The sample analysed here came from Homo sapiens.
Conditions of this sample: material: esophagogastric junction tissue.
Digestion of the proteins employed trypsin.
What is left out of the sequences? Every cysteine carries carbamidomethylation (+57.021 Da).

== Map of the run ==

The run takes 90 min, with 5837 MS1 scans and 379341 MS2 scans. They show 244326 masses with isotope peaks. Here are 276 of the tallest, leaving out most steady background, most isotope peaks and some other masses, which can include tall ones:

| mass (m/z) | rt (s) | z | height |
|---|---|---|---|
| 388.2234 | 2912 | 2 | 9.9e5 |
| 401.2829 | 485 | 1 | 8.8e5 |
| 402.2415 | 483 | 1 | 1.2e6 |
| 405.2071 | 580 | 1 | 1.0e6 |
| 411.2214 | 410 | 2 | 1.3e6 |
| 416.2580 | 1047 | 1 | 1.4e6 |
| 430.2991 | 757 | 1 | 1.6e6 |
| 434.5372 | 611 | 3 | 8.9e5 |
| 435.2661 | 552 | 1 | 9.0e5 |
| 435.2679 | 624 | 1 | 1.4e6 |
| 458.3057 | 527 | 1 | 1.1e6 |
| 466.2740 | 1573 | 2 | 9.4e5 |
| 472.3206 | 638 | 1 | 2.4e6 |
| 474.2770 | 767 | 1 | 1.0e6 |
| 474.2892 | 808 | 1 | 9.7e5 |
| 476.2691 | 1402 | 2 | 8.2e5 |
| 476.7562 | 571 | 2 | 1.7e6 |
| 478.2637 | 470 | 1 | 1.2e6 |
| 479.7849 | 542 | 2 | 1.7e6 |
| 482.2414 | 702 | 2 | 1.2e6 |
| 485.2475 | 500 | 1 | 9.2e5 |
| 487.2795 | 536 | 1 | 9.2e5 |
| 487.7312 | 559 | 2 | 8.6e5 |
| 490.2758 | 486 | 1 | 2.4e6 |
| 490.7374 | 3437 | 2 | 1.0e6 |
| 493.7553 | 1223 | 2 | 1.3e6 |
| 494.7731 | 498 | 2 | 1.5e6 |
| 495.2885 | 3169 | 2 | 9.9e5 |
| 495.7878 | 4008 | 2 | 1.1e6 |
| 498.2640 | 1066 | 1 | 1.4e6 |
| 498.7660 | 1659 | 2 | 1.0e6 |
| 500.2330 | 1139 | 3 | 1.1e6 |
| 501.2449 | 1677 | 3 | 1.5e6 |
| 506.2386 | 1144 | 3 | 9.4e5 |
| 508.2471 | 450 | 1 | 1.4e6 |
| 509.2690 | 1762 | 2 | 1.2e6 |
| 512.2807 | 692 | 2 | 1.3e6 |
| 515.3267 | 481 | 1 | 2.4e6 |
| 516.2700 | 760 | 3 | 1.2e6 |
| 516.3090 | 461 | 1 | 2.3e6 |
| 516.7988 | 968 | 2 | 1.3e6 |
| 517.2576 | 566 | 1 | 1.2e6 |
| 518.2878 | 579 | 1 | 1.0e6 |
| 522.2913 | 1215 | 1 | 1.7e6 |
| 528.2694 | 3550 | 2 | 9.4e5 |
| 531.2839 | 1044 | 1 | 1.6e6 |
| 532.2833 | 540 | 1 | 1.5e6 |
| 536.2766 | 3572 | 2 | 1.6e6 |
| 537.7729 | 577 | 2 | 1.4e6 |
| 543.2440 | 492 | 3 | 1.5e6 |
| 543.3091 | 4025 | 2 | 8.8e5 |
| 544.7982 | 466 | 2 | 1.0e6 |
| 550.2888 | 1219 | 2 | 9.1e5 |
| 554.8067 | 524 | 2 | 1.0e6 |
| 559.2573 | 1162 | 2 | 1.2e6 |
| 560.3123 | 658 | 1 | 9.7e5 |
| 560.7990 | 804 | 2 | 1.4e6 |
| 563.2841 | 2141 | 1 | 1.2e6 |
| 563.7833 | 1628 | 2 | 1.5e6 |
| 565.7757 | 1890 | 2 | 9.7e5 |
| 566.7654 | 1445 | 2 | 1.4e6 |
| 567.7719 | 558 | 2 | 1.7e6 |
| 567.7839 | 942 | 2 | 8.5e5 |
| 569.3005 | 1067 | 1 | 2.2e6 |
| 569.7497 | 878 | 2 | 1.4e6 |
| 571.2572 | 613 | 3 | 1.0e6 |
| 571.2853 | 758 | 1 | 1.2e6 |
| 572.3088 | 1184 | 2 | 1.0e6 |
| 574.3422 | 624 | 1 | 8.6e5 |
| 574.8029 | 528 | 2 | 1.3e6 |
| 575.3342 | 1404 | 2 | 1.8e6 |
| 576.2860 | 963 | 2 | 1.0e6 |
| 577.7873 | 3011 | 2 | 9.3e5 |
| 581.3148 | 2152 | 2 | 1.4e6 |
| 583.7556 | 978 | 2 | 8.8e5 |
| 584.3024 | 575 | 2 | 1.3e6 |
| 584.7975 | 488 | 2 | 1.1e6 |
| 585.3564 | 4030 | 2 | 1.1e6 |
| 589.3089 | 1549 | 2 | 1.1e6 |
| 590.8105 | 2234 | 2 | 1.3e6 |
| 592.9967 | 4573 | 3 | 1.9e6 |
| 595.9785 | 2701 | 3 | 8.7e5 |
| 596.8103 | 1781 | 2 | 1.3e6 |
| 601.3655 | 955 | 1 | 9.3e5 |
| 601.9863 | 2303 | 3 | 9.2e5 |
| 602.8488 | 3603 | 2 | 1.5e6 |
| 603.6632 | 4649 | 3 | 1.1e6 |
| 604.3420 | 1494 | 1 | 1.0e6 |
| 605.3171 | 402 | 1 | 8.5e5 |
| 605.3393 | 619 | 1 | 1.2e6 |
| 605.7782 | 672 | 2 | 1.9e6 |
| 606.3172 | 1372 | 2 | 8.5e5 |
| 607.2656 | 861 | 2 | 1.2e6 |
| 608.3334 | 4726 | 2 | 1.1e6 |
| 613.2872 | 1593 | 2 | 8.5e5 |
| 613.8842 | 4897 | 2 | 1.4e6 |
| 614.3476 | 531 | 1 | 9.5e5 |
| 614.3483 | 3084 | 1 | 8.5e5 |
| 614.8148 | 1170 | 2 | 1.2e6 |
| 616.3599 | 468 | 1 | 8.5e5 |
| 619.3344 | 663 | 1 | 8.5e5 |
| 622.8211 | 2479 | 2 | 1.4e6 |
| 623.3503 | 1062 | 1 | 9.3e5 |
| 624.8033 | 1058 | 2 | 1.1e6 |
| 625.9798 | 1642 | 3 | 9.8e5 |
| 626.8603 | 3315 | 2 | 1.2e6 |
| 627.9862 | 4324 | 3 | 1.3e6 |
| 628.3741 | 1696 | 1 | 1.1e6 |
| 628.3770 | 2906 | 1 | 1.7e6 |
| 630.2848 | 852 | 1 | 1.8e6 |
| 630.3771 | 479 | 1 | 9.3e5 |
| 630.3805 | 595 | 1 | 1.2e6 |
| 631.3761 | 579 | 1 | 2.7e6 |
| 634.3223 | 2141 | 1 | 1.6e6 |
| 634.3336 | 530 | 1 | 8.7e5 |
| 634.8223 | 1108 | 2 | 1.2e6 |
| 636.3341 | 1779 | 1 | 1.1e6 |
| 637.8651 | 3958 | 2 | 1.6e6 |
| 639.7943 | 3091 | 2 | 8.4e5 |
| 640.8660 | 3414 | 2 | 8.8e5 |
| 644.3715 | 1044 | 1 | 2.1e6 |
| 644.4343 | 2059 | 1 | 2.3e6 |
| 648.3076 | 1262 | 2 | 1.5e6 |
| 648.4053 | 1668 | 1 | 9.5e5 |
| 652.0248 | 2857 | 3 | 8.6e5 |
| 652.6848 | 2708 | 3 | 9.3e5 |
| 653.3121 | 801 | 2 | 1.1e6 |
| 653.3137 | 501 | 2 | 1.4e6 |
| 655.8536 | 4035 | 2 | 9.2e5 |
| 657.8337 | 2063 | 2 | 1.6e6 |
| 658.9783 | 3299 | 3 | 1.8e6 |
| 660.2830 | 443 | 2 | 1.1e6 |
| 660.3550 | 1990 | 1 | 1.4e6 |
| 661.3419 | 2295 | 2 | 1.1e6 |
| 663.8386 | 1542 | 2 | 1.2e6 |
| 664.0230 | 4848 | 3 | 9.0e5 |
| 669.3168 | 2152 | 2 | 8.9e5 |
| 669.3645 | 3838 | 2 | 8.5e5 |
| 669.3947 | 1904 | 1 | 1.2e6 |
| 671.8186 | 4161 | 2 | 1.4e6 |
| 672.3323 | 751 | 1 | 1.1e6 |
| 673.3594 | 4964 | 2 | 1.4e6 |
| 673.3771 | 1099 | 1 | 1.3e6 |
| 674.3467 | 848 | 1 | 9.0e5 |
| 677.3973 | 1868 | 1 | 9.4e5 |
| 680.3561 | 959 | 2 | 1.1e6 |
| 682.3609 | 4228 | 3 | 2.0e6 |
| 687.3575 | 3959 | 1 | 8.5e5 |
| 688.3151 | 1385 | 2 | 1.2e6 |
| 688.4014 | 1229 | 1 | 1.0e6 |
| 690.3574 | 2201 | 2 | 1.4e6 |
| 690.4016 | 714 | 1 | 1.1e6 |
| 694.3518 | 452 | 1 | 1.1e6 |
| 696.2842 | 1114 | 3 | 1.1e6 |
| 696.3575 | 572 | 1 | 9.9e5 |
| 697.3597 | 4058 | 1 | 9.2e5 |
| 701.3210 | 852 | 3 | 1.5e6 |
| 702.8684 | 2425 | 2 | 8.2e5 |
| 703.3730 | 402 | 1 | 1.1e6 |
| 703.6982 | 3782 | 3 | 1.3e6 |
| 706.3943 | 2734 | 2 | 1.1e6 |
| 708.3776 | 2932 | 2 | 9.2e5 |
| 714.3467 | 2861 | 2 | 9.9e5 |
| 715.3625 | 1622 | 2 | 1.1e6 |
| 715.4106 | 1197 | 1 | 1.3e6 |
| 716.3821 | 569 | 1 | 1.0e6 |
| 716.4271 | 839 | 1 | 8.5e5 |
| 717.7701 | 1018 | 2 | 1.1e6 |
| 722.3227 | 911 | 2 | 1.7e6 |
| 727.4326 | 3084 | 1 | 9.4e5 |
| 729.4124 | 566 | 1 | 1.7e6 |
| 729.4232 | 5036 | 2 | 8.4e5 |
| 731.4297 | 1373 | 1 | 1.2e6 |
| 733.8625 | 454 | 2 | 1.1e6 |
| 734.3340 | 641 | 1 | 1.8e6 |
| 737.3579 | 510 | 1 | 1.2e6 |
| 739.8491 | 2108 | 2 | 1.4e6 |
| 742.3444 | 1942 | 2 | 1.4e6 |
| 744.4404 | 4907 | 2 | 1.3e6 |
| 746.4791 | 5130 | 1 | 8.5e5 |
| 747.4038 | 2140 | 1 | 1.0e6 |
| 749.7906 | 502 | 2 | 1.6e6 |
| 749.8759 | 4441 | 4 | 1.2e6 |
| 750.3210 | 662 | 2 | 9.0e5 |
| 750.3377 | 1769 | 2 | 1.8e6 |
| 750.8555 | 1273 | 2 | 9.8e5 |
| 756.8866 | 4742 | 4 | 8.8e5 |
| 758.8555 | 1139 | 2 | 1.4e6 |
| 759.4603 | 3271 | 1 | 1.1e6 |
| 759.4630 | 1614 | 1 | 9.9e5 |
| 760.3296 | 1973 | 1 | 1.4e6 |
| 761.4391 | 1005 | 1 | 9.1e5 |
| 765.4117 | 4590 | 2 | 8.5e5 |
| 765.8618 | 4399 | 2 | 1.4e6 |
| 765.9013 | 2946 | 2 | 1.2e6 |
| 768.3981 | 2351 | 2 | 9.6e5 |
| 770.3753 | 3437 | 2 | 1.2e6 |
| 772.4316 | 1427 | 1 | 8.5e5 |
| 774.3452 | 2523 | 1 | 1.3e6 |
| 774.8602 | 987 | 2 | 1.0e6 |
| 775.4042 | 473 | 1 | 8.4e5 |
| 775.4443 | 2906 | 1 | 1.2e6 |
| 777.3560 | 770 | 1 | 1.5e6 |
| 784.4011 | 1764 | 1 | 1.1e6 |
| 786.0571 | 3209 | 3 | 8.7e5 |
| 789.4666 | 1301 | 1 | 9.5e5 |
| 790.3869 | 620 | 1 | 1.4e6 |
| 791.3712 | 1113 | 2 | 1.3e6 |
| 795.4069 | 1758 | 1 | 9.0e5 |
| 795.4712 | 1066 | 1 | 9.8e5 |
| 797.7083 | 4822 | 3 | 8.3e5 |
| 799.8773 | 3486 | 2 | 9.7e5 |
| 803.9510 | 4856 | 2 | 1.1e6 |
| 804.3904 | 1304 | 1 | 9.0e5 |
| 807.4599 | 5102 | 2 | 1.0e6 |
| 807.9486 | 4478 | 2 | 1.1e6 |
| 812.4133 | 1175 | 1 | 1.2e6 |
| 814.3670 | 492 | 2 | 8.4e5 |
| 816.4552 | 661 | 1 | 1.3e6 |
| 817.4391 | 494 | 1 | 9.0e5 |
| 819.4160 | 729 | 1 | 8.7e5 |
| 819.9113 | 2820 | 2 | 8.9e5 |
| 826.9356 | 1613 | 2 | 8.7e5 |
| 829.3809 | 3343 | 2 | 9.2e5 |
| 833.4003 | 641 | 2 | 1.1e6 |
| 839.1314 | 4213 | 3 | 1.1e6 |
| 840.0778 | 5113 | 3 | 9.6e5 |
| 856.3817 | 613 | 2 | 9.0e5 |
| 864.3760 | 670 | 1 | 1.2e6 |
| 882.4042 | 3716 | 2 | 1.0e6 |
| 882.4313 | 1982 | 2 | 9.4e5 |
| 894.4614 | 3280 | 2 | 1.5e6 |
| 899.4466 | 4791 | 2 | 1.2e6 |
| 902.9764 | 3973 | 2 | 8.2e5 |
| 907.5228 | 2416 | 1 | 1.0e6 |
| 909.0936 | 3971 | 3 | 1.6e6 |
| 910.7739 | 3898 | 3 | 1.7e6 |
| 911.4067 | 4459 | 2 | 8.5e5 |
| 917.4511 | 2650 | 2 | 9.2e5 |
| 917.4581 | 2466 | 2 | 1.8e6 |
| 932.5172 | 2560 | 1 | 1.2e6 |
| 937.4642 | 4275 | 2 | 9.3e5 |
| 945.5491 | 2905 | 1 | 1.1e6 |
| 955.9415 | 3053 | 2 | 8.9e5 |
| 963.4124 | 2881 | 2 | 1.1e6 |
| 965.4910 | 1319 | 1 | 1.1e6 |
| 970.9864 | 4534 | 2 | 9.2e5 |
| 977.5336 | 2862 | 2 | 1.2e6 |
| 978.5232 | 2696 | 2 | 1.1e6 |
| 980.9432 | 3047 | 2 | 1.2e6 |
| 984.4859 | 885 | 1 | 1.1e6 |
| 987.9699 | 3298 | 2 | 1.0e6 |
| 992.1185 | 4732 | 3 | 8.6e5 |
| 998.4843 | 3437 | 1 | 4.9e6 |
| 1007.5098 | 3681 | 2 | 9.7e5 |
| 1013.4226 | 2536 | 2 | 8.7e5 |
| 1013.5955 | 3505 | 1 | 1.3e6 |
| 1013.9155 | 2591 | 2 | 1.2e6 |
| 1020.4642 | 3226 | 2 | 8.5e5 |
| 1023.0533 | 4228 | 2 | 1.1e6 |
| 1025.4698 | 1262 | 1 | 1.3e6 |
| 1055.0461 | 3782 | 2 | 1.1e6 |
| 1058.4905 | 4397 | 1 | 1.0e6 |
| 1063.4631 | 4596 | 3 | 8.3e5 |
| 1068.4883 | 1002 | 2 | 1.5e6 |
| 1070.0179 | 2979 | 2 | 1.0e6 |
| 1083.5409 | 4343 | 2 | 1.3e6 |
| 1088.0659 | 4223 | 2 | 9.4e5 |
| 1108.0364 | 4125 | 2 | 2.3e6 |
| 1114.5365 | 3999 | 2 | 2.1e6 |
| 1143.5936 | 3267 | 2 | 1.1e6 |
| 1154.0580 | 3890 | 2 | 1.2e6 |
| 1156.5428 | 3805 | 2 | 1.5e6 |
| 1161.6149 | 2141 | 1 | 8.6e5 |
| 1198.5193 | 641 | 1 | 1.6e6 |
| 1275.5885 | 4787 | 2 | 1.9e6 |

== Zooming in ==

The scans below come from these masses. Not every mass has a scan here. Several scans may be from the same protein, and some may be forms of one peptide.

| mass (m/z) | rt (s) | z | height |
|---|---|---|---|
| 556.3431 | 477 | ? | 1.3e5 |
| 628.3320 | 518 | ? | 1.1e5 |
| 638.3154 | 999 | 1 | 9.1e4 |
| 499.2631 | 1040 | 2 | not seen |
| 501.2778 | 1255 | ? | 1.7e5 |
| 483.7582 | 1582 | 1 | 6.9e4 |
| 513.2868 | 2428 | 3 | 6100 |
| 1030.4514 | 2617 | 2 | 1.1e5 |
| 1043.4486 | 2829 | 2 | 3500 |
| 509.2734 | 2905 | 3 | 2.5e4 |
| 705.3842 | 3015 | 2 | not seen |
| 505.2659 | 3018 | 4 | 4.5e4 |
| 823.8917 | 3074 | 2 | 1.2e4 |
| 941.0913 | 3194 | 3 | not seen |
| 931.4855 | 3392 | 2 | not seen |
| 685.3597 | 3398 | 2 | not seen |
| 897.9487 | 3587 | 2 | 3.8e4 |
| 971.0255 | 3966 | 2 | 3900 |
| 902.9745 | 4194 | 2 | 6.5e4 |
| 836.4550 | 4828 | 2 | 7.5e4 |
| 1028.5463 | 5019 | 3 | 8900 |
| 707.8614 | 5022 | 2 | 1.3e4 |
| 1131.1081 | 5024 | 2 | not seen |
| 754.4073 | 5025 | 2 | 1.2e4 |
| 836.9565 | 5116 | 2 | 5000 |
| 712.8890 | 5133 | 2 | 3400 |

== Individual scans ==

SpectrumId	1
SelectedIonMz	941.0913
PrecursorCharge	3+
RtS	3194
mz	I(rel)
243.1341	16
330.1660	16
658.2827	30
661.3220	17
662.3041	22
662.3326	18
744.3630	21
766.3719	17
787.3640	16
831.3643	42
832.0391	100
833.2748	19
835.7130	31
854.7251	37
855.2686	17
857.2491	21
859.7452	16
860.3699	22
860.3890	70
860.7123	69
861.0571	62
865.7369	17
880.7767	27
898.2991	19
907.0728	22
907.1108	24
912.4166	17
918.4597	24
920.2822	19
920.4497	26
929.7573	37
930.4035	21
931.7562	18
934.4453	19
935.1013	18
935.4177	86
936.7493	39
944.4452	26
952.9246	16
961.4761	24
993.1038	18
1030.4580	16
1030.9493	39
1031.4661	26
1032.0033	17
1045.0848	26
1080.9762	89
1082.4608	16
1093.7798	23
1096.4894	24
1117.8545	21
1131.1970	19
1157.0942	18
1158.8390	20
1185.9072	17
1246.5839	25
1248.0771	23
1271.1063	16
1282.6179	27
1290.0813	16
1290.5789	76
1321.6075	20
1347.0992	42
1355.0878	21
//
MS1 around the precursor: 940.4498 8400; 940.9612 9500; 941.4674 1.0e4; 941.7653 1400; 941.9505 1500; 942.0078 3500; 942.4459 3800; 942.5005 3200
Top hit: no confident match

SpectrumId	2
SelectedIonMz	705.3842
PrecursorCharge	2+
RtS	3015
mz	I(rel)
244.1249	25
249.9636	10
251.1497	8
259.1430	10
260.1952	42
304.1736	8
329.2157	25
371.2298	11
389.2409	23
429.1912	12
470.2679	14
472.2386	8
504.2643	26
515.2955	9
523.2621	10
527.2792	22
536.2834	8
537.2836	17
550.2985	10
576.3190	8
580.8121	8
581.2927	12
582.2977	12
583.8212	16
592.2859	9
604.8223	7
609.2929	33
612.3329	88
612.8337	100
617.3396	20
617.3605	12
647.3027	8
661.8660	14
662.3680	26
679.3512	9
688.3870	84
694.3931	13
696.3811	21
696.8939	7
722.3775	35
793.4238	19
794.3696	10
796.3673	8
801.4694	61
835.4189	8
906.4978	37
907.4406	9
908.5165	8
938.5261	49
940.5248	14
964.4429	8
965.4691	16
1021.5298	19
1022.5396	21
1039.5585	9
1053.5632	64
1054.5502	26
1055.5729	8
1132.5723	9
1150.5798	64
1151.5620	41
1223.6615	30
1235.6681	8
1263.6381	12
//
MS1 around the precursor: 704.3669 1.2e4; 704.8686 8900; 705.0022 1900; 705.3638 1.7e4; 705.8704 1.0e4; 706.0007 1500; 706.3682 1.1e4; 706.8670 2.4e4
Top hit: SVGIDHLALDEIK
Conf.: 99%
Fragment annotation:
612.8337	y11^2 13C
612.3329	y11^2
688.3870	y6
1150.5798	b11
1053.5632	y9
801.4694	y7
938.5261	y8
260.1952	y2
906.4978	b9
722.3775	b7
609.2929	b6
1223.6615	y11
504.2643	y4
244.1249	b3
389.2409	y3
527.2792	y9^2
1022.5396	b10 13C
696.3811	parent-H2O^2
1021.5298	b10
793.4238	b8
583.8212	y10^2
661.8660	y12^2
1263.6381	b12
371.2298	y3-H2O
1132.5723	b11-H2O
251.1497	int(HL)
472.2386	b5

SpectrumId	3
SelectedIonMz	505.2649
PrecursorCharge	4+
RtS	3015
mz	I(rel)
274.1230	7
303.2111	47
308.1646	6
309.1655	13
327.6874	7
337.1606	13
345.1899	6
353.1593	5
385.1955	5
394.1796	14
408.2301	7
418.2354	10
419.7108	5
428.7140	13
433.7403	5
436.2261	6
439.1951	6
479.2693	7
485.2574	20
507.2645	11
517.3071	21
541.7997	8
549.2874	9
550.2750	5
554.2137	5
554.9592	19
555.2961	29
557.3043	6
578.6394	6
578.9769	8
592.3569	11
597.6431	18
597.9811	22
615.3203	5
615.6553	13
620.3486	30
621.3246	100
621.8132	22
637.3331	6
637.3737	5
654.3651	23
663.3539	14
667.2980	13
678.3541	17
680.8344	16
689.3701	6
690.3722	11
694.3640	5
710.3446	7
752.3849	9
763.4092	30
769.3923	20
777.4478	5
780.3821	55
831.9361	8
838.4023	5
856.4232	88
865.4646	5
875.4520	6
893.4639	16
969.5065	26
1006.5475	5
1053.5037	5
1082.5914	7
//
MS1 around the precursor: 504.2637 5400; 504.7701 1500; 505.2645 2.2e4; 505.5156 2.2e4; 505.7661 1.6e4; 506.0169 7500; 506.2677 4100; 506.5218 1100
Top hit: GVAGAHGLLCLLSDHVDKR
Conf.: 99%
Fragment annotation:
621.3246	y17^3
856.4232	y7
303.2111	y2
763.4092	y13^2
555.2961	y14^3 13C
969.5065	y8
654.3651	y5
597.9811	y16^3 13C
621.8132	y10^2
517.3071	y4
769.3923	y6
485.2574	y8^2
554.9592	y14^3
597.6431	y16^3
678.3541	y11^2
663.3539	b8
428.7140	y7^2
337.1606	int(AGAH)
418.2354	y3
831.9361	y14^2
578.9769	y15^3 13C
541.7997	y9^2
274.1230	int(LC)
1082.5914	y9
327.6874	y5^2
637.3331	y5-NH3
578.6394	y15^3
439.1951	int(SDHV)
615.3203	b18^3
419.7108	y7-H2O^2
385.1955	y6^2
550.2750	b7

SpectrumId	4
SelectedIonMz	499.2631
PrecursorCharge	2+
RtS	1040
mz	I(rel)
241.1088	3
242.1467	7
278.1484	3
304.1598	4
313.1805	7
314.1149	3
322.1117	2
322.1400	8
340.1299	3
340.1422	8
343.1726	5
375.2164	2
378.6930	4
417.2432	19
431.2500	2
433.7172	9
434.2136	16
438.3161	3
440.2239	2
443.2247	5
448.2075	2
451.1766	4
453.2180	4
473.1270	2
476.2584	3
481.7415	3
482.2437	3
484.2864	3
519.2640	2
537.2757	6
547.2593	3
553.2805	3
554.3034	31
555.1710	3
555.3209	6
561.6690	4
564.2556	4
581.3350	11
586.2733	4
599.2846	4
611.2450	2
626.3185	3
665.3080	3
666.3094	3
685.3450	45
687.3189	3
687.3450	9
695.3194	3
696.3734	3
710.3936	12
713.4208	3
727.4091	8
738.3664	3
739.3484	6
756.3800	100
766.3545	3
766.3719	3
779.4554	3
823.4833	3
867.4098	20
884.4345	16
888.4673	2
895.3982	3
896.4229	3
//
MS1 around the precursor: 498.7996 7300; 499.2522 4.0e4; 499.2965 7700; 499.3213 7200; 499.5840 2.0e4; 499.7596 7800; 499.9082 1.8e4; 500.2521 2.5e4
Top hit: LQAMHLER
Conf.: 99%
Fragment annotation:
756.3800	y6
685.3450	y5
554.3034	y4
867.4098	y7-NH3
417.2432	y3
434.2136	y7-NH3^2
884.4345	y7
433.7172	y7-H2O^2
340.1422	int(AMH)
313.1805	b3
242.1467	b2
537.2757	y4-NH3
739.3484	y6-NH3
343.1726	y5^2
304.1598	y2
564.2556	b5-NH3
378.6930	y6^2
738.3664	y6-H2O

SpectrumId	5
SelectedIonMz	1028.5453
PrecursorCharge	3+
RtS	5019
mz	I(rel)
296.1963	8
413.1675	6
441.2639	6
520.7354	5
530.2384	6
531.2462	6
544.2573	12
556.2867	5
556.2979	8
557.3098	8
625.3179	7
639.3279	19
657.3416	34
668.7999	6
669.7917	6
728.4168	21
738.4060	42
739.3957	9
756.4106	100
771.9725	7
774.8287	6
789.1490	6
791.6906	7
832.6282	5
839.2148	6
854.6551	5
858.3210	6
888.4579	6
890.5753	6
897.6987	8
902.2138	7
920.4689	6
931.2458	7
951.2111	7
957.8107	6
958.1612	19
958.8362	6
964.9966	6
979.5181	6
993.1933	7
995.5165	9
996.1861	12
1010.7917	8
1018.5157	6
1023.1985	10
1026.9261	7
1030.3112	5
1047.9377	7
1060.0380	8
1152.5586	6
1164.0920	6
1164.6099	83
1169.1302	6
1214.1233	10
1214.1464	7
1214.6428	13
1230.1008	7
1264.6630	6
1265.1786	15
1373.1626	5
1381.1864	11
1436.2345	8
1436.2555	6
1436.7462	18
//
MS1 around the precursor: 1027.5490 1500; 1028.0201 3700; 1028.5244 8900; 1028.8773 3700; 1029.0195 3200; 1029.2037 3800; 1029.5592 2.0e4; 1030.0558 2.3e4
Top hit: VLLDDTVPLTAAIEASQSLQSHTEYIIR
Conf.: 60%
Fragment annotation:
756.4106	b7
1164.6099	y21^2
738.4060	b7-H2O
657.3416	b6
728.4168	a7
639.3279	b6-H2O
1436.7462	y26^2 13C
1214.6428	y22^2 13C
995.5165	y27^3
556.2979	b5
1436.2345	y26^2
1214.1464	y22^2
1018.5157	y8
441.2639	b4
1264.6630	y23^2
964.9966	y17-NH3^2

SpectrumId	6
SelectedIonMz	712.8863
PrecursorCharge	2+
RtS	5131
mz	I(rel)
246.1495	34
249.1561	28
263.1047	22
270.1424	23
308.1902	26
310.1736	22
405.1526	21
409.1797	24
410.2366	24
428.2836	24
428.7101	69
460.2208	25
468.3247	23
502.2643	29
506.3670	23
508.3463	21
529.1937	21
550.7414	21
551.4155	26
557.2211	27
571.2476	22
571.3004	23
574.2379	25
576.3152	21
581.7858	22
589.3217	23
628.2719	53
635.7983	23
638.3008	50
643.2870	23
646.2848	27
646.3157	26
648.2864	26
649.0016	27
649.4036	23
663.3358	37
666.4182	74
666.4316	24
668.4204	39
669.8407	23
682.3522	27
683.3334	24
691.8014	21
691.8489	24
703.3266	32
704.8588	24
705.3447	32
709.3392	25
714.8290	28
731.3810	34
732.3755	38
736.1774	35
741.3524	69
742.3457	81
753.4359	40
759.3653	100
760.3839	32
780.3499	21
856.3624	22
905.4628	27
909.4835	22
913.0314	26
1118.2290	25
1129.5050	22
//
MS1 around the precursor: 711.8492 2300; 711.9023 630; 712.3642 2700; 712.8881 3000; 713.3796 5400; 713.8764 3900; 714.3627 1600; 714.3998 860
Top hit: QEAVSMIPPLLLN
Conf.: 50%
Fragment annotation:
759.3653	b7
742.3457	b7-NH3
666.4182	y6
741.3524	b7-H2O
628.2719	b6-H2O
246.1495	y2
731.3810	a7
646.2848	b6
649.4036	y6-NH3

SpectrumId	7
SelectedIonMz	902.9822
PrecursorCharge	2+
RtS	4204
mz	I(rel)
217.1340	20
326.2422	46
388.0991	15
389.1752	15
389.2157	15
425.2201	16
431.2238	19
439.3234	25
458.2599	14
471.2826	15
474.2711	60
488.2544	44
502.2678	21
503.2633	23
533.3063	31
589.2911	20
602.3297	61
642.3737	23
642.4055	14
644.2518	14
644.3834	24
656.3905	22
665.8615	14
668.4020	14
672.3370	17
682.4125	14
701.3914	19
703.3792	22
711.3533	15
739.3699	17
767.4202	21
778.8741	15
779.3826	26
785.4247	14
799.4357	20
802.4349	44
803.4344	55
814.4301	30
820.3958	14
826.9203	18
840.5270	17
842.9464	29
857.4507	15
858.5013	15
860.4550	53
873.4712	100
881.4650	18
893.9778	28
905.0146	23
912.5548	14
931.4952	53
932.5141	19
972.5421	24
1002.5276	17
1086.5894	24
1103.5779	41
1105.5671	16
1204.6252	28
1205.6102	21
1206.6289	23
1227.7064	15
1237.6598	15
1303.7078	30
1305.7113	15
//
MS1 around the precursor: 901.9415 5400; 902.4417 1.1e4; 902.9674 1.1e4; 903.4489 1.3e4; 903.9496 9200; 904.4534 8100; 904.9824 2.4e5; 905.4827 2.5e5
Top hit: MISGLVTTAASMPVDIAK
Conf.: 90%
Fragment annotation:
474.2711	a5
803.4344	b8
860.4550	y8
931.4952	y9
1103.5779	y11
1303.7078	y13
1204.6252	y12
893.9778	parent-H2O^2
642.3737	y6
502.2678	b5
217.1340	a2
1002.5276	y10
785.4247	b8-H2O

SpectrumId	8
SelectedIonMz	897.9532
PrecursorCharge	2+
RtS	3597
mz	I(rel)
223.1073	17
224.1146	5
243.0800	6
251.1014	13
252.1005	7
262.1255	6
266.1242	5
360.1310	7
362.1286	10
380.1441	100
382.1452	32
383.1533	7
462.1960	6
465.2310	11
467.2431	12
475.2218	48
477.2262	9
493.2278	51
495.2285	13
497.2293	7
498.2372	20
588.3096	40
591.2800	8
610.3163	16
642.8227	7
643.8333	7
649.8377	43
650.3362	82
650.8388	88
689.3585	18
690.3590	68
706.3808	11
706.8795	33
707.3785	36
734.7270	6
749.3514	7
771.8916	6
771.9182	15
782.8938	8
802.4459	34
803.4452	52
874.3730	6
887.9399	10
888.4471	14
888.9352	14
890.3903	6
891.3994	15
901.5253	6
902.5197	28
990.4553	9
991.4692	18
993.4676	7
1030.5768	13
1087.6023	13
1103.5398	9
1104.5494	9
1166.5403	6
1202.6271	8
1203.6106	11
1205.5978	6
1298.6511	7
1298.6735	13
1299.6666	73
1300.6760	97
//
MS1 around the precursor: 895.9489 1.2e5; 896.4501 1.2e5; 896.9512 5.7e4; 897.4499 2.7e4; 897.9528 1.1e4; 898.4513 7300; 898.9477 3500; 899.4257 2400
Top hit: MHNIPVYKDITHGNR
Conf.: 90%
Fragment annotation:
1300.6760	y11 13C
650.8388	y11^2 13C
650.3362	y11^2
1299.6666	y11
707.3785	y12^2 13C
706.8795	y12^2
888.9352	parent-H2O^2
1104.5494	y9 13C
1103.5398	y9
1202.6271	y10
383.1533	b3

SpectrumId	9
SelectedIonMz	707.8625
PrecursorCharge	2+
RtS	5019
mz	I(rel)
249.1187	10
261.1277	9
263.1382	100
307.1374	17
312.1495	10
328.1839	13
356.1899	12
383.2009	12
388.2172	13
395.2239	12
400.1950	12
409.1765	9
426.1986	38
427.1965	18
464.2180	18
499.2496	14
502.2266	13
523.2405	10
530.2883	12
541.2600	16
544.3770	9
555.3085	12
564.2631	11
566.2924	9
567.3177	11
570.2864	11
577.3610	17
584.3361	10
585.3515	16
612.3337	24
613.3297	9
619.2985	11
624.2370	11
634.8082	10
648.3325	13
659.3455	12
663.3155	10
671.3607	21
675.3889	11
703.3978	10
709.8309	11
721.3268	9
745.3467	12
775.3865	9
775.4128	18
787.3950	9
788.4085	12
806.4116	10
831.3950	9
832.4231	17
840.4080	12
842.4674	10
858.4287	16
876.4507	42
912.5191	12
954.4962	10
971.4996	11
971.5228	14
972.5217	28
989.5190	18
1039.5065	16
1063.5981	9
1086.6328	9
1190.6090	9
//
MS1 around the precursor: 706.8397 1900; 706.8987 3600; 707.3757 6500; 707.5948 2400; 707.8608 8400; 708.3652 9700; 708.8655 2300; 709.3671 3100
Top hit: LAQEGIYTLYPF
Conf.: 99%
Fragment annotation:
263.1382	y2
876.4507	b8
426.1986	y3
972.5217	b9-NH3
612.3337	b6
989.5190	b9
858.4287	b8-H2O
541.2600	int(YTLY)
499.2496	b5
971.5228	b9-H2O
584.3361	a6
775.3865	b7

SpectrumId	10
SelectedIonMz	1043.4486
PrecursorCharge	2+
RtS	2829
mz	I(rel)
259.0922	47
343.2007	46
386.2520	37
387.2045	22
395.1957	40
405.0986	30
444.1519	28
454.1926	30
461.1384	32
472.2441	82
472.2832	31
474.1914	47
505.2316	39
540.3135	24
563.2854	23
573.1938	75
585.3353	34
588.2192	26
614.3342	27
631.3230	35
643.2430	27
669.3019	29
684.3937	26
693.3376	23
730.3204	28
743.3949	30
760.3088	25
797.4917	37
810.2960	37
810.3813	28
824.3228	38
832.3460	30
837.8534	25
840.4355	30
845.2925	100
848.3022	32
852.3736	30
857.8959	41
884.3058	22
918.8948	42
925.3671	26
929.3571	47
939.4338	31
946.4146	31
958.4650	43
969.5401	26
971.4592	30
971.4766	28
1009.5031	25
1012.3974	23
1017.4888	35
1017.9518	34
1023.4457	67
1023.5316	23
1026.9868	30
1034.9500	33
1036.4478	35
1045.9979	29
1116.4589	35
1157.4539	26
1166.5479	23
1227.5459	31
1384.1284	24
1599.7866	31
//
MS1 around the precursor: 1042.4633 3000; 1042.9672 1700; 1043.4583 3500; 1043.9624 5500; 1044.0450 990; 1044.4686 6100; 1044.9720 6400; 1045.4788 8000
Top hit: [+26.0157]-AADCEVEQWDSDEPIPAK
Conf.: 35%
Fragment annotation:
573.1938	b5
929.3571	b8
1034.9500	parent-NH3^2
444.1519	b4
971.4766	y9

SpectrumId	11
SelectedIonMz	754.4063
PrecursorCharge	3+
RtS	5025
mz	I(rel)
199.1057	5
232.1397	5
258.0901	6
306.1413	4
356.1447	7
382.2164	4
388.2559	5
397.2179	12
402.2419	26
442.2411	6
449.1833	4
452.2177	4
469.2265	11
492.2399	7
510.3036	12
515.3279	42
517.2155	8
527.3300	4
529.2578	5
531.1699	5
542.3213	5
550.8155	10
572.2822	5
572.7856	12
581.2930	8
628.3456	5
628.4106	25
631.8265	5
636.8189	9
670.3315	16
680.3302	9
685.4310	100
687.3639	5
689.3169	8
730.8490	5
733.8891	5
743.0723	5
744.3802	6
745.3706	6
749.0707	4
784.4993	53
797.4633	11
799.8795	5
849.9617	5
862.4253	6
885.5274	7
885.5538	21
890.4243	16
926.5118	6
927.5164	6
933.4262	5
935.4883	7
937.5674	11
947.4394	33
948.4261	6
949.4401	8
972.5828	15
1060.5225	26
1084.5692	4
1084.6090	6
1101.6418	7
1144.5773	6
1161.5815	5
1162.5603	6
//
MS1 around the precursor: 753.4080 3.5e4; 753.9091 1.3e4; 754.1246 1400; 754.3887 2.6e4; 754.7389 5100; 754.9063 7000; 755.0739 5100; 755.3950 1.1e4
Top hit: PLWLCGYGLTQSTVGIIGLGR
Conf.: 99%
Fragment annotation:
685.4310	y7
784.4993	y8
515.3279	y5
947.4394	b8
402.2419	y4
1060.5225	b9
628.4106	y6
885.5538	y9
890.4243	b7
670.3315	b5
972.5828	y10
397.2179	b3
510.3036	b4
550.8155	y11^2
862.4253	a7
1161.5815	b10
232.1397	y2

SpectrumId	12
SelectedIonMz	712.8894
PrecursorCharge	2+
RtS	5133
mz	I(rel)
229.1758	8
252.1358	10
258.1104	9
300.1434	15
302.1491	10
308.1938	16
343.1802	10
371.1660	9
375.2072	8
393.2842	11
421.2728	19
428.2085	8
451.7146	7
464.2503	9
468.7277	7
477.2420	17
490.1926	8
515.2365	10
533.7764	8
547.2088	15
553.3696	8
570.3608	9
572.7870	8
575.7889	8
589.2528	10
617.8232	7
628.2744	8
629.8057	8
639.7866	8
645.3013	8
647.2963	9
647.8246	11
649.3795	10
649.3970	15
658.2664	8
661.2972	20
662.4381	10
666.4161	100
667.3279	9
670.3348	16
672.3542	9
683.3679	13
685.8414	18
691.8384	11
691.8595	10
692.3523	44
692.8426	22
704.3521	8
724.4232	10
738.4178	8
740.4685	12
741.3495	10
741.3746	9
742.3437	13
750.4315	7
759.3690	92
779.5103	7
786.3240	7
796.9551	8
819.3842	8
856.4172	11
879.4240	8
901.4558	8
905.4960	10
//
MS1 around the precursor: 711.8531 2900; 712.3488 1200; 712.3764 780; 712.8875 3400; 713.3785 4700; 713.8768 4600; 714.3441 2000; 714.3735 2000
Top hit: QEAVSMIPPLLLN
Conf.: 99%
Fragment annotation:
666.4161	y6
759.3690	b7
308.1938	int(IPP)
649.3970	y6-NH3
742.3437	b7-NH3
856.4172	b8
741.3495	b7-H2O
515.2365	b5
258.1104	b2
628.2744	b6-H2O
428.2085	b4
779.5103	y7

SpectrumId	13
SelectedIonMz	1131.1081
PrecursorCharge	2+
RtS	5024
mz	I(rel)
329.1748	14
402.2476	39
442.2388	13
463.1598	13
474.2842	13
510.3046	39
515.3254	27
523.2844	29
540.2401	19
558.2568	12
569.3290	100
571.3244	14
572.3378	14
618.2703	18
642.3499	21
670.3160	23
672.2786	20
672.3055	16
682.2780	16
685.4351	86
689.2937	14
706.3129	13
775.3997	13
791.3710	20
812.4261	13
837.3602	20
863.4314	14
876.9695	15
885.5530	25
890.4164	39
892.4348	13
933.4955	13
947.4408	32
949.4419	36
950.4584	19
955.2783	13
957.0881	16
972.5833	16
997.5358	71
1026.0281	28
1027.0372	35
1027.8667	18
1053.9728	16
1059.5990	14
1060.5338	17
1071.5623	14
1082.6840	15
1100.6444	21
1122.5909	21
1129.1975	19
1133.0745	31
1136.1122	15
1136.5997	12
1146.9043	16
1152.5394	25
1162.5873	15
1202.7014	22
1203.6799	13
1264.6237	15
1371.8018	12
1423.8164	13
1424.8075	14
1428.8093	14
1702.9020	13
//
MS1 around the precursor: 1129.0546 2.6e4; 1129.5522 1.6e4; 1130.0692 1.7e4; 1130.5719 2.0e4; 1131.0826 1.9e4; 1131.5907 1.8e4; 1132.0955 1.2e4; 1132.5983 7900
The same neutral mass as scan 11, at another charge and at about the same time. Recurring here: that scan's b7, b8, b9, y4, y5, y7, y9 and y10.
Top hit: PLWLCGYGLTQSTVGIIGLGR
Conf.: 99%
Fragment annotation:
685.4351	y7
890.4164	b7
402.2476	y4
510.3046	b4
947.4408	b8
1026.0281	y19^2
515.3254	y5
885.5530	y9
1122.5909	parent-NH3^2
1100.6444	y11
1060.5338	b9
972.5833	y10
1371.8018	y14

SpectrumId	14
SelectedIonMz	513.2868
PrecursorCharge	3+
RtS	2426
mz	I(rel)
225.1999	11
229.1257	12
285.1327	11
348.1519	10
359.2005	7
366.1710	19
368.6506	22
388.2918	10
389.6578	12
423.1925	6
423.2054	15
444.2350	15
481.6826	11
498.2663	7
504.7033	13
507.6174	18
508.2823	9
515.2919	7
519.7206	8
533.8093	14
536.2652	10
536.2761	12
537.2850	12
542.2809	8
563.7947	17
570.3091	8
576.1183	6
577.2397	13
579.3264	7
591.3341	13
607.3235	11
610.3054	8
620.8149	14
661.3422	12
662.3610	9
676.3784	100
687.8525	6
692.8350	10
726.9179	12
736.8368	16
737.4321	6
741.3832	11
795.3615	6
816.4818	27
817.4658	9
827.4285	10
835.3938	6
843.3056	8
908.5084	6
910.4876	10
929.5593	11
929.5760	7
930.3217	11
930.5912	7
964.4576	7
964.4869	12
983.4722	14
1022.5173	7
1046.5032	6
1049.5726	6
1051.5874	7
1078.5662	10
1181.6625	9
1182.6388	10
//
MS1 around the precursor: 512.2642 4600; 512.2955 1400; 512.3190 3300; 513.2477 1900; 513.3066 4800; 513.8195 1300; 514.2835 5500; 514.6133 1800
Relative to scan 2, the neutral mass is about 128.08 Da heavier. Shifted by that mass, divided by the ion's charge: that scan's y6 to 816.4818 (y7 here), y7 to 929.5593 (y8 here), y9 to 1181.6625 (y10 here), y9^2 to 591.3341 (y10^2 here), y11^2 to 676.3784 (y12^2 here).
Top hit: SVGIDHLALDEIKK
Conf.: 85%
Fragment annotation:
676.3784	y12^2
816.4818	y7
507.6174	parent-NH3^3
533.8093	y9^2
591.3341	y10^2
929.5593	y8
388.2918	y3
1181.6625	y10

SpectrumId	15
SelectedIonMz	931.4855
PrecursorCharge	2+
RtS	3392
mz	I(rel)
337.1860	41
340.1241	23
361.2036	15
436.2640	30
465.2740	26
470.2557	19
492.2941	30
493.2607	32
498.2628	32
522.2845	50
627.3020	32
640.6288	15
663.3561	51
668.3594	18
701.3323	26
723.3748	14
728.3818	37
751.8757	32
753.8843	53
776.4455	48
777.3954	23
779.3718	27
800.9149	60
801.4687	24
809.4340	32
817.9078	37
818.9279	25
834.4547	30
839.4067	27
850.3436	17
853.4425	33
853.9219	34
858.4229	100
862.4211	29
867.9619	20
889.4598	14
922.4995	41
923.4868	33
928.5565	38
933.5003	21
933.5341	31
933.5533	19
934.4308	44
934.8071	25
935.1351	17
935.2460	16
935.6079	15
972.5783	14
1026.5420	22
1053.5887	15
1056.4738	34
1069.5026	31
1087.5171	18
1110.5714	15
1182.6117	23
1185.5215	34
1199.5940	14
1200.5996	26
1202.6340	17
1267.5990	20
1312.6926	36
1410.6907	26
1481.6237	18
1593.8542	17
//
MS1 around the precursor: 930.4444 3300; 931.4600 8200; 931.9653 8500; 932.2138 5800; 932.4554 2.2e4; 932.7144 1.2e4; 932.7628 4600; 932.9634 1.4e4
Top hit: GVAGAHGLLCLLSDHVDK
Conf.: 99%
Fragment annotation:
858.4229	b17^2
800.9149	b16^2
753.8843	y13^2
663.3561	b8
776.4455	b9
817.9078	y15^2
1312.6926	y11
853.4425	y16^2
493.2607	b6
498.2628	y4
1069.5026	y9-NH3
340.1241	int(SDH)
361.2036	y3
1199.5940	y10

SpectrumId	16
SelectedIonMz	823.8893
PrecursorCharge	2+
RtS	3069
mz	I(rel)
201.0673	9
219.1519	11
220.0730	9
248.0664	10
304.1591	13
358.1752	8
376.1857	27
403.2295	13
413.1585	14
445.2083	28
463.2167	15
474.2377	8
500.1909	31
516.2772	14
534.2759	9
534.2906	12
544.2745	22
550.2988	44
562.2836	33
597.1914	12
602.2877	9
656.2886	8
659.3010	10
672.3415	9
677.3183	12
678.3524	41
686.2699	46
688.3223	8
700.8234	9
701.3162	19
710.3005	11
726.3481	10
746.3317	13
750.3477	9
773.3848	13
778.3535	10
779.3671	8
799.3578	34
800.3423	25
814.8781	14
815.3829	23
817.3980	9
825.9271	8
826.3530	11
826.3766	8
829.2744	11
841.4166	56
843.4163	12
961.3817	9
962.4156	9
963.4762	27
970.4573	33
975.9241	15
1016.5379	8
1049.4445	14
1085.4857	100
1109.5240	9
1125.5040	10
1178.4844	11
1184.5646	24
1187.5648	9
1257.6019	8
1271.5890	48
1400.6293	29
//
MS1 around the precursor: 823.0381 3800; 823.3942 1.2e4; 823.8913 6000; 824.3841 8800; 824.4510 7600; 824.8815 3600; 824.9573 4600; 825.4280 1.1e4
Top hit: FVESVDEYQFVER
Conf.: 99%
Fragment annotation:
1085.4857	y8
841.4166	y6
1271.5890	y10
550.2988	y4
678.3524	y5
562.2836	b5
970.4573	y7
1400.6293	y11
445.2083	b4-H2O
376.1857	b3
1184.5646	y9
815.3829	parent-NH3^2
544.2745	b5-H2O
463.2167	b4
814.8781	parent-H2O^2
403.2295	y3
304.1591	y2
677.3183	b6
534.2906	a5
219.1519	a2
659.3010	b6-H2O
750.3477	y12^2
700.8234	y11^2
358.1752	b3-H2O

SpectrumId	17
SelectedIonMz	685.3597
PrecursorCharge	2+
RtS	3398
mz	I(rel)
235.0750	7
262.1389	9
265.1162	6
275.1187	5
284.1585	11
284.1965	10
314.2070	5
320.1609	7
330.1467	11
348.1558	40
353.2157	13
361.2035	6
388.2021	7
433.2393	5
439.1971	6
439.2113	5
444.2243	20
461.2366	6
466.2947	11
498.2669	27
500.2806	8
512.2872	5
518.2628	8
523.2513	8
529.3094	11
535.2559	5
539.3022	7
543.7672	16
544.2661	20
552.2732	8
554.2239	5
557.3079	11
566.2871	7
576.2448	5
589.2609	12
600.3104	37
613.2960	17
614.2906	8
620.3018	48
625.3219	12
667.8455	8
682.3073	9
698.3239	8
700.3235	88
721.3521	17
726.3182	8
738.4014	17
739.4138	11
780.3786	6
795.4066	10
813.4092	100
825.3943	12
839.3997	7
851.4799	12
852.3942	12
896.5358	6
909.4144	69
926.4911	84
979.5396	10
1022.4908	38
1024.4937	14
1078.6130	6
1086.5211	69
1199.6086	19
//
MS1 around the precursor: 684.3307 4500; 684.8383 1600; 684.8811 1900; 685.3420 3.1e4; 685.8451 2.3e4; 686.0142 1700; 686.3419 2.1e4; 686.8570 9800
Against scan 15, this peptide measures about 492.25 Da lighter. Shared peaks include scan 15's y3, y4 and y10. Moved by the same mass: scan 15's b9 to 284.1965 (b3 here).
Top hit: GLLCLLSDHVDK
Conf.: 99%
Fragment annotation:
813.4092	y7
700.3235	y6
926.4911	y8
1086.5211	y9
600.3104	y10^2
498.2669	y4
444.2243	b4
544.2661	y9^2 13C
1199.6086	y10
613.2960	y5
543.7672	y9^2
739.4138	b7-H2O
557.3079	b5
795.4066	y7-H2O
284.1965	b3
682.3073	y6-H2O
262.1389	y2
539.3022	b5-H2O
361.2035	y3
535.2559	y9-NH3^2
314.2070	int(LLS)

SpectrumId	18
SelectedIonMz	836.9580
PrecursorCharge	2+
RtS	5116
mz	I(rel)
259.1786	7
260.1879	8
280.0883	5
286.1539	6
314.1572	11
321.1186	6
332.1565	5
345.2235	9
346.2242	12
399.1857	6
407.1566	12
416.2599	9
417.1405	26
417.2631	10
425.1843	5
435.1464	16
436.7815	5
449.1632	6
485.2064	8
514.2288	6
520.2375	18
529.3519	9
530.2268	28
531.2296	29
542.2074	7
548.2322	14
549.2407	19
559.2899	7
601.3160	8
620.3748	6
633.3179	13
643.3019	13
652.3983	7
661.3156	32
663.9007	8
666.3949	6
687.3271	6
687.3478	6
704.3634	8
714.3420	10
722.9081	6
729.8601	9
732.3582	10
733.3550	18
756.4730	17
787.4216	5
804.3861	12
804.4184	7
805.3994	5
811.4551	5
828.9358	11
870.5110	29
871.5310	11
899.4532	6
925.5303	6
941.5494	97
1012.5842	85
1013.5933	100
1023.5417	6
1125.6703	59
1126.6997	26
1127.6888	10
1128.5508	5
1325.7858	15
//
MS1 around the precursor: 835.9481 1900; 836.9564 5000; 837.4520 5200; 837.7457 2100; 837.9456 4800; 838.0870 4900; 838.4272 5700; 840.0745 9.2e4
Top hit: N[+0.9840]TMSLLAANNLLAGLR
Conf.: 98%
Fragment annotation:
1013.5933	y10 13C
941.5494	y9
1012.5842	y10
1125.6703	y11
661.3156	b6
870.5110	y8
530.2268	b5-H2O
417.1405	b4-H2O
756.4730	y7
1325.7858	y13
548.2322	b5
643.3019	b6-H2O
714.3420	b7-H2O
732.3582	b7
416.2599	y4
345.2235	y3
704.3634	a7

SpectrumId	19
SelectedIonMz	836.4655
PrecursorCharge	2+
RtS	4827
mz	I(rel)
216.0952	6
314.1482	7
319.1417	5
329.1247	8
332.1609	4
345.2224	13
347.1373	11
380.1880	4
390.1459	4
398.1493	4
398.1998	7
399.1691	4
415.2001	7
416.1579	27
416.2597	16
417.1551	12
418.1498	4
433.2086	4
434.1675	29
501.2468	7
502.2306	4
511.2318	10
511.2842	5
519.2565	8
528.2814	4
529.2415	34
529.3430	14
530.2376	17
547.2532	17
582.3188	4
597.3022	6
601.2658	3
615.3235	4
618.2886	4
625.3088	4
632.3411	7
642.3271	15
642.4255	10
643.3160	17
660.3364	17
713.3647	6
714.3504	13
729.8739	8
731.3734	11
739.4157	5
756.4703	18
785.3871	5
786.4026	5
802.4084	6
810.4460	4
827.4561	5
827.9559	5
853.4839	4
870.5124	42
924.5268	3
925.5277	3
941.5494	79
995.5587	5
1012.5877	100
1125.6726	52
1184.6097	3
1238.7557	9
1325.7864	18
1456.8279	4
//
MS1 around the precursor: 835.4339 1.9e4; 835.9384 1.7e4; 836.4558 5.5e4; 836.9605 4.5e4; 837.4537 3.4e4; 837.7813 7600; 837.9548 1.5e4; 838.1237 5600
Compared with scan 18, this peptide measures about 0.98 Da lighter. Shared peaks include that scan's y3, y4, y7, y8, y9, y10, y11 and y13. Shifted by that mass: scan 18's b5 to 547.2532, b6 to 660.3364, b7 to 731.3734.
Top hit: NTMSLLAANNLLAGLR
Conf.: 99%
Fragment annotation:
1012.5877	y10
941.5494	y9
1125.6726	y11
870.5124	y8
529.2415	b5-H2O
434.1675	b4
416.1579	b4-H2O
756.4703	y7
1325.7864	y13
660.3364	b6
547.2532	b5
643.3160	b6-NH3
416.2597	y4
642.3271	b6-H2O
529.3430	y5
714.3504	b7-NH3
345.2224	y3
347.1373	b3
731.3734	b7
642.4255	y6
1238.7557	y12
519.2565	a5
329.1247	b3-H2O
632.3411	a6
713.3647	b7-H2O
802.4084	b8
216.0952	b2
785.3871	b8-NH3
319.1417	a3
827.9559	parent-NH3^2
995.5587	y10-NH3
827.4561	parent-H2O^2
332.1609	int(MSL)
853.4839	y8-NH3
1456.8279	y14
433.2086	int(TMSL)
925.5277	y9-NH3 13C
924.5268	y9-NH3

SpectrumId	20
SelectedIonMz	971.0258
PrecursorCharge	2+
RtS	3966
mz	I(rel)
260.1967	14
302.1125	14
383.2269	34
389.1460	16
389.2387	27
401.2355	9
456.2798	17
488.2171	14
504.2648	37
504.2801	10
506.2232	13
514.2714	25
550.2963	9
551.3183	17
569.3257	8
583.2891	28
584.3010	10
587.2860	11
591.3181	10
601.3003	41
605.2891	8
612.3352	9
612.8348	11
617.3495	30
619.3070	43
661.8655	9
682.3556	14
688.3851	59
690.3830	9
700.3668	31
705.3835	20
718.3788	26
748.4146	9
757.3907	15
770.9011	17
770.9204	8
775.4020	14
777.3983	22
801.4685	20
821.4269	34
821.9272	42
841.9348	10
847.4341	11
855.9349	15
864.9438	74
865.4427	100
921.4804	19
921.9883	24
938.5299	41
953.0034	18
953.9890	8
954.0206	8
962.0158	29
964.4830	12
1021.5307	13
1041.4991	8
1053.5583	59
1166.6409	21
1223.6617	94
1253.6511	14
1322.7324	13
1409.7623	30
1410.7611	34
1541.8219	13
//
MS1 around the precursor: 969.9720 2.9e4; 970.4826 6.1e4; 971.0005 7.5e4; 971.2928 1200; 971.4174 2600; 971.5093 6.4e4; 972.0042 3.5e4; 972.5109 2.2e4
Against scan 2, this peptide measures about 531.28 Da heavier. The peaks in common include scan 2's y4, y6, y7, y8, y9, y11, y11^2 and y12^2. Moved by the same mass: scan 2's b3 to 775.4020 (b8 here), b7 to 1253.6511 (b12 here).
Top hit: VISTMSVGIDHLALDEIK
Conf.: 99%
Fragment annotation:
865.4427	y16^2 13C
1223.6617	y11
864.9438	y16^2
1053.5583	y9
688.3851	y6
619.3070	b6
821.9272	y15^2 13C
938.5299	y8
601.3003	b6-H2O
504.2648	y4
383.2269	b4-H2O
821.4269	y15^2
1410.7611	y13 13C
700.3668	b7-H2O
1409.7623	y13
617.3495	y5
962.0158	parent-H2O^2
389.2387	y3
718.3788	b7
514.2714	b5-H2O
921.9883	y17^2 13C
1166.6409	y10
705.3835	y13^2
801.4685	y7
921.4804	y17^2
770.9011	y14^2
855.9349	y16-H2O^2
757.3907	b8-H2O
1253.6511	b12
260.1967	y2
775.4020	b8
1322.7324	y12
612.8348	y11^2 13C
591.3181	a6
401.2355	b4
690.3830	a7
612.3352	y11^2
661.8655	y12^2

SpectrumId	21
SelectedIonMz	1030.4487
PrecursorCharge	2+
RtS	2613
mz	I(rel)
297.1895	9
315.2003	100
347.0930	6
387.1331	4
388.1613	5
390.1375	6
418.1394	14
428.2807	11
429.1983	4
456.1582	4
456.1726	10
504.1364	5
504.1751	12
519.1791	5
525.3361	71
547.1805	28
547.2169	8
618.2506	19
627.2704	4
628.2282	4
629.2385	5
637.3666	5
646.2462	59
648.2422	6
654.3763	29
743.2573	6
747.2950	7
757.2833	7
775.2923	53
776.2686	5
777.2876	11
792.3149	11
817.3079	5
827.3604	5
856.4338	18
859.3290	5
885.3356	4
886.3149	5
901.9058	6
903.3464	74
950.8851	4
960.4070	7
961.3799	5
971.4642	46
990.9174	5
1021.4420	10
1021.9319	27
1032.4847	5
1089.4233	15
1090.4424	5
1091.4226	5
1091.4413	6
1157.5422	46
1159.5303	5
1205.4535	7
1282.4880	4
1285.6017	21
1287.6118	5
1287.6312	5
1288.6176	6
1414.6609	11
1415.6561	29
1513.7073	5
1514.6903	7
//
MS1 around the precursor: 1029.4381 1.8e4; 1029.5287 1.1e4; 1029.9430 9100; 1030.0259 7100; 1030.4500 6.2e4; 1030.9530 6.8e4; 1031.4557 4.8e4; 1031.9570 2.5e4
Top hit: AADCEVEQWDSDEPIPAK
Conf.: 99%
Fragment annotation:
315.2003	y3
903.3464	b8
525.3361	y5
646.2462	b6
775.2923	b7
971.4642	y9
1157.5422	y10
654.3763	y6
547.1805	b5
1021.9319	parent-NH3^2
1285.6017	y11
618.2506	a6
856.4338	y8
1089.4233	b9
418.1394	b4
504.1751	int(DCEV)
428.2807	y4
1021.4420	parent-H2O^2
297.1895	y3-H2O
757.2833	b7-H2O
747.2950	a7
901.9058	y15^2
886.3149	b8-NH3
1513.7073	y13
628.2282	b6-H2O
885.3356	b8-H2O
950.8851	y16-NH3^2

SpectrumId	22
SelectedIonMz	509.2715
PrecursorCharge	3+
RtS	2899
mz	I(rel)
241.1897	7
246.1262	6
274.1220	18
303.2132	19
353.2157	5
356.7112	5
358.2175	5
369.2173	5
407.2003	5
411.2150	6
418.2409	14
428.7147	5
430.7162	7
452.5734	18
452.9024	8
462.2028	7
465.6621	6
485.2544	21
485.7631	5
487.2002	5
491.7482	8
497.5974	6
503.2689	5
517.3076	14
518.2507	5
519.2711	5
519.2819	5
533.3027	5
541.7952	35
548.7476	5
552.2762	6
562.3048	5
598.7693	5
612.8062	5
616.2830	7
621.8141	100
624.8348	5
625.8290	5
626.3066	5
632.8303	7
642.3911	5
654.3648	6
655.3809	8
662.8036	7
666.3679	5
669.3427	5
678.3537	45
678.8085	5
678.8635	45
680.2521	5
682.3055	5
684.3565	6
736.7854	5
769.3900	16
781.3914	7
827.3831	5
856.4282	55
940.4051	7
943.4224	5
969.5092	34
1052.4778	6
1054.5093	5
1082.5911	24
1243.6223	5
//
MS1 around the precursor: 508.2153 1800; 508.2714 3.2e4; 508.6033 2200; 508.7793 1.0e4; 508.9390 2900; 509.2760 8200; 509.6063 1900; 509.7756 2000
Relative to scan 17, this peptide measures about 156.09 Da heavier. Shifted by that mass: scan 17's y4 to 654.3648 (y5 here), y5 to 769.3900 (y6 here), y6 to 856.4282 (y7 here), y7 to 969.5092 (y8 here), y8 to 1082.5911 (y9 here).
Top hit: GLLCLLSDHVDKR
Conf.: 99%
Fragment annotation:
621.8141	y10^2
856.4282	y7
678.3537	y11^2
541.7952	y9^2
969.5092	y8
1082.5911	y9
485.2544	y8^2
303.2132	y2
274.1220	int(LC)
452.5734	y11^3
769.3900	y6
418.2409	y3
517.3076	y4
246.1262	int(LC-CO)
654.3648	y5
612.8062	y10-H2O^2
503.2689	parent-H2O^3
669.3427	y11-H2O^2
428.7147	y7^2

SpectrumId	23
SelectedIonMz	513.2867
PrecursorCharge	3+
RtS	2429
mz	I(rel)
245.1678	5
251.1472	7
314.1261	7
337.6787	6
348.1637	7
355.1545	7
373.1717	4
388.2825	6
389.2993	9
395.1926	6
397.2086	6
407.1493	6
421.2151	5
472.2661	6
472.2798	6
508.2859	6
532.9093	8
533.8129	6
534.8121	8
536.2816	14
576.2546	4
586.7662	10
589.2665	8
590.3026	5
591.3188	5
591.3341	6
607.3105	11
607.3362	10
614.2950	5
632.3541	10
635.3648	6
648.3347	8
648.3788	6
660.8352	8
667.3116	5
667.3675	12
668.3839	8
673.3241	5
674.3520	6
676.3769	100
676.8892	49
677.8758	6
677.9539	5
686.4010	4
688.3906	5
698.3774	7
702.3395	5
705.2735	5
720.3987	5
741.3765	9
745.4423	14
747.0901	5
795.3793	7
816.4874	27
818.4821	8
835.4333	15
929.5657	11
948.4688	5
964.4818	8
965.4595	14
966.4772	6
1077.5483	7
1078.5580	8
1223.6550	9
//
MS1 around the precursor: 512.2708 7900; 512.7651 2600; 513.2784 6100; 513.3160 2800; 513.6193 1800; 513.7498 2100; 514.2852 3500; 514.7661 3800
The same precursor as scan 14 and at about the same time. The peaks in common include scan 14's y3, y7, y8, y9^2, y10^2 and y12^2.
Top hit: SVGIDHLALDEIKK
Conf.: 99%
Fragment annotation:
676.3769	y12^2
816.4874	y7
745.4423	y6
667.3675	y12-H2O^2
929.5657	y8
632.3541	y5
591.3341	y10^2
388.2825	y3
533.8129	y9^2
397.2086	b8^2

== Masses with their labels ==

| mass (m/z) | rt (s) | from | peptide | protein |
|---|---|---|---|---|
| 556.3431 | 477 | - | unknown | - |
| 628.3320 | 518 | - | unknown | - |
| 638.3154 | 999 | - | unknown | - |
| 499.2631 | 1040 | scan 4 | LQAMHLER | NSUN2 |
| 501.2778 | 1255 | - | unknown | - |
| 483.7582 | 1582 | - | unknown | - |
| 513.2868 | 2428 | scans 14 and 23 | SVGIDHLALDEIKK | GRHPR |
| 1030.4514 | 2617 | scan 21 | AADCEVEQWDSDEPIPAK | GRHPR |
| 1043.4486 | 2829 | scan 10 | [+26.0157]-AADCEVEQWDSDEPIPAK (only a guess) | GRHPR, if the peptide is right |
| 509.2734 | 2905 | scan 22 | GLLCLLSDHVDKR | GRHPR |
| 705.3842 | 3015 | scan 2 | SVGIDHLALDEIK | GRHPR |
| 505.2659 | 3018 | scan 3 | GVAGAHGLLCLLSDHVDKR | GRHPR |
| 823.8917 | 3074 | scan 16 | FVESVDEYQFVER | MRPL49 |
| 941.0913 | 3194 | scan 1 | unknown | - |
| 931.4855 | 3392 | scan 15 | GVAGAHGLLCLLSDHVDK | GRHPR |
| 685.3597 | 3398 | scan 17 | GLLCLLSDHVDK | GRHPR |
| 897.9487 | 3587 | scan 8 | MHNIPVYKDITHGNR | MRPL49 |
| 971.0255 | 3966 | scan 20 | VISTMSVGIDHLALDEIK | GRHPR |
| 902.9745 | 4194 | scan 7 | MISGLVTTAASMPVDIAK | SLC25A11 |
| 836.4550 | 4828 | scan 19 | NTMSLLAANNLLAGLR | GRHPR |
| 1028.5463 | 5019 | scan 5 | VLLDDTVPLTAAIEASQSLQSHTEYIIR (uncertain) | PXK, if the peptide is right |
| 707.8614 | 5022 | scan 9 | LAQEGIYTLYPF | NSUN2 |
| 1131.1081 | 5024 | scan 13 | PLWLCGYGLTQSTVGIIGLGR | GRHPR |
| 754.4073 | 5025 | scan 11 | PLWLCGYGLTQSTVGIIGLGR | GRHPR |
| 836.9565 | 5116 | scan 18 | N[+0.9840]TMSLLAANNLLAGLR | GRHPR |
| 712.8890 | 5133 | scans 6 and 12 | QEAVSMIPPLLLN | NSUN2 |

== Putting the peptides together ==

- Scans 2, 3, 11, 13, 14, 15, 17, 18, 19, 20, 21, 22 and 23: 10 peptides of Glyoxylate reductase/hydroxypyruvate reductase (GRHPR, Q9UBQ7). These scans cover residues 26-43, 48-66, 77-95, 143-163 and 303-318 of its 328 residues. Scan 10 may belong here too.
- Scans 4, 9 and 12: 3 peptides of RNA cytosine C(5)-methyltransferase NSUN2 (NSUN2, Q08J23). These scans cover residues 161-173, 401-408 and 603-614 of its 767 residues. Scan 6 may belong here too.
- Scans 8 and 16: 2 peptides of Large ribosomal subunit protein mL49 (MRPL49, Q13405). These scans cover residues 38-50 and 91-105 of its 166 residues.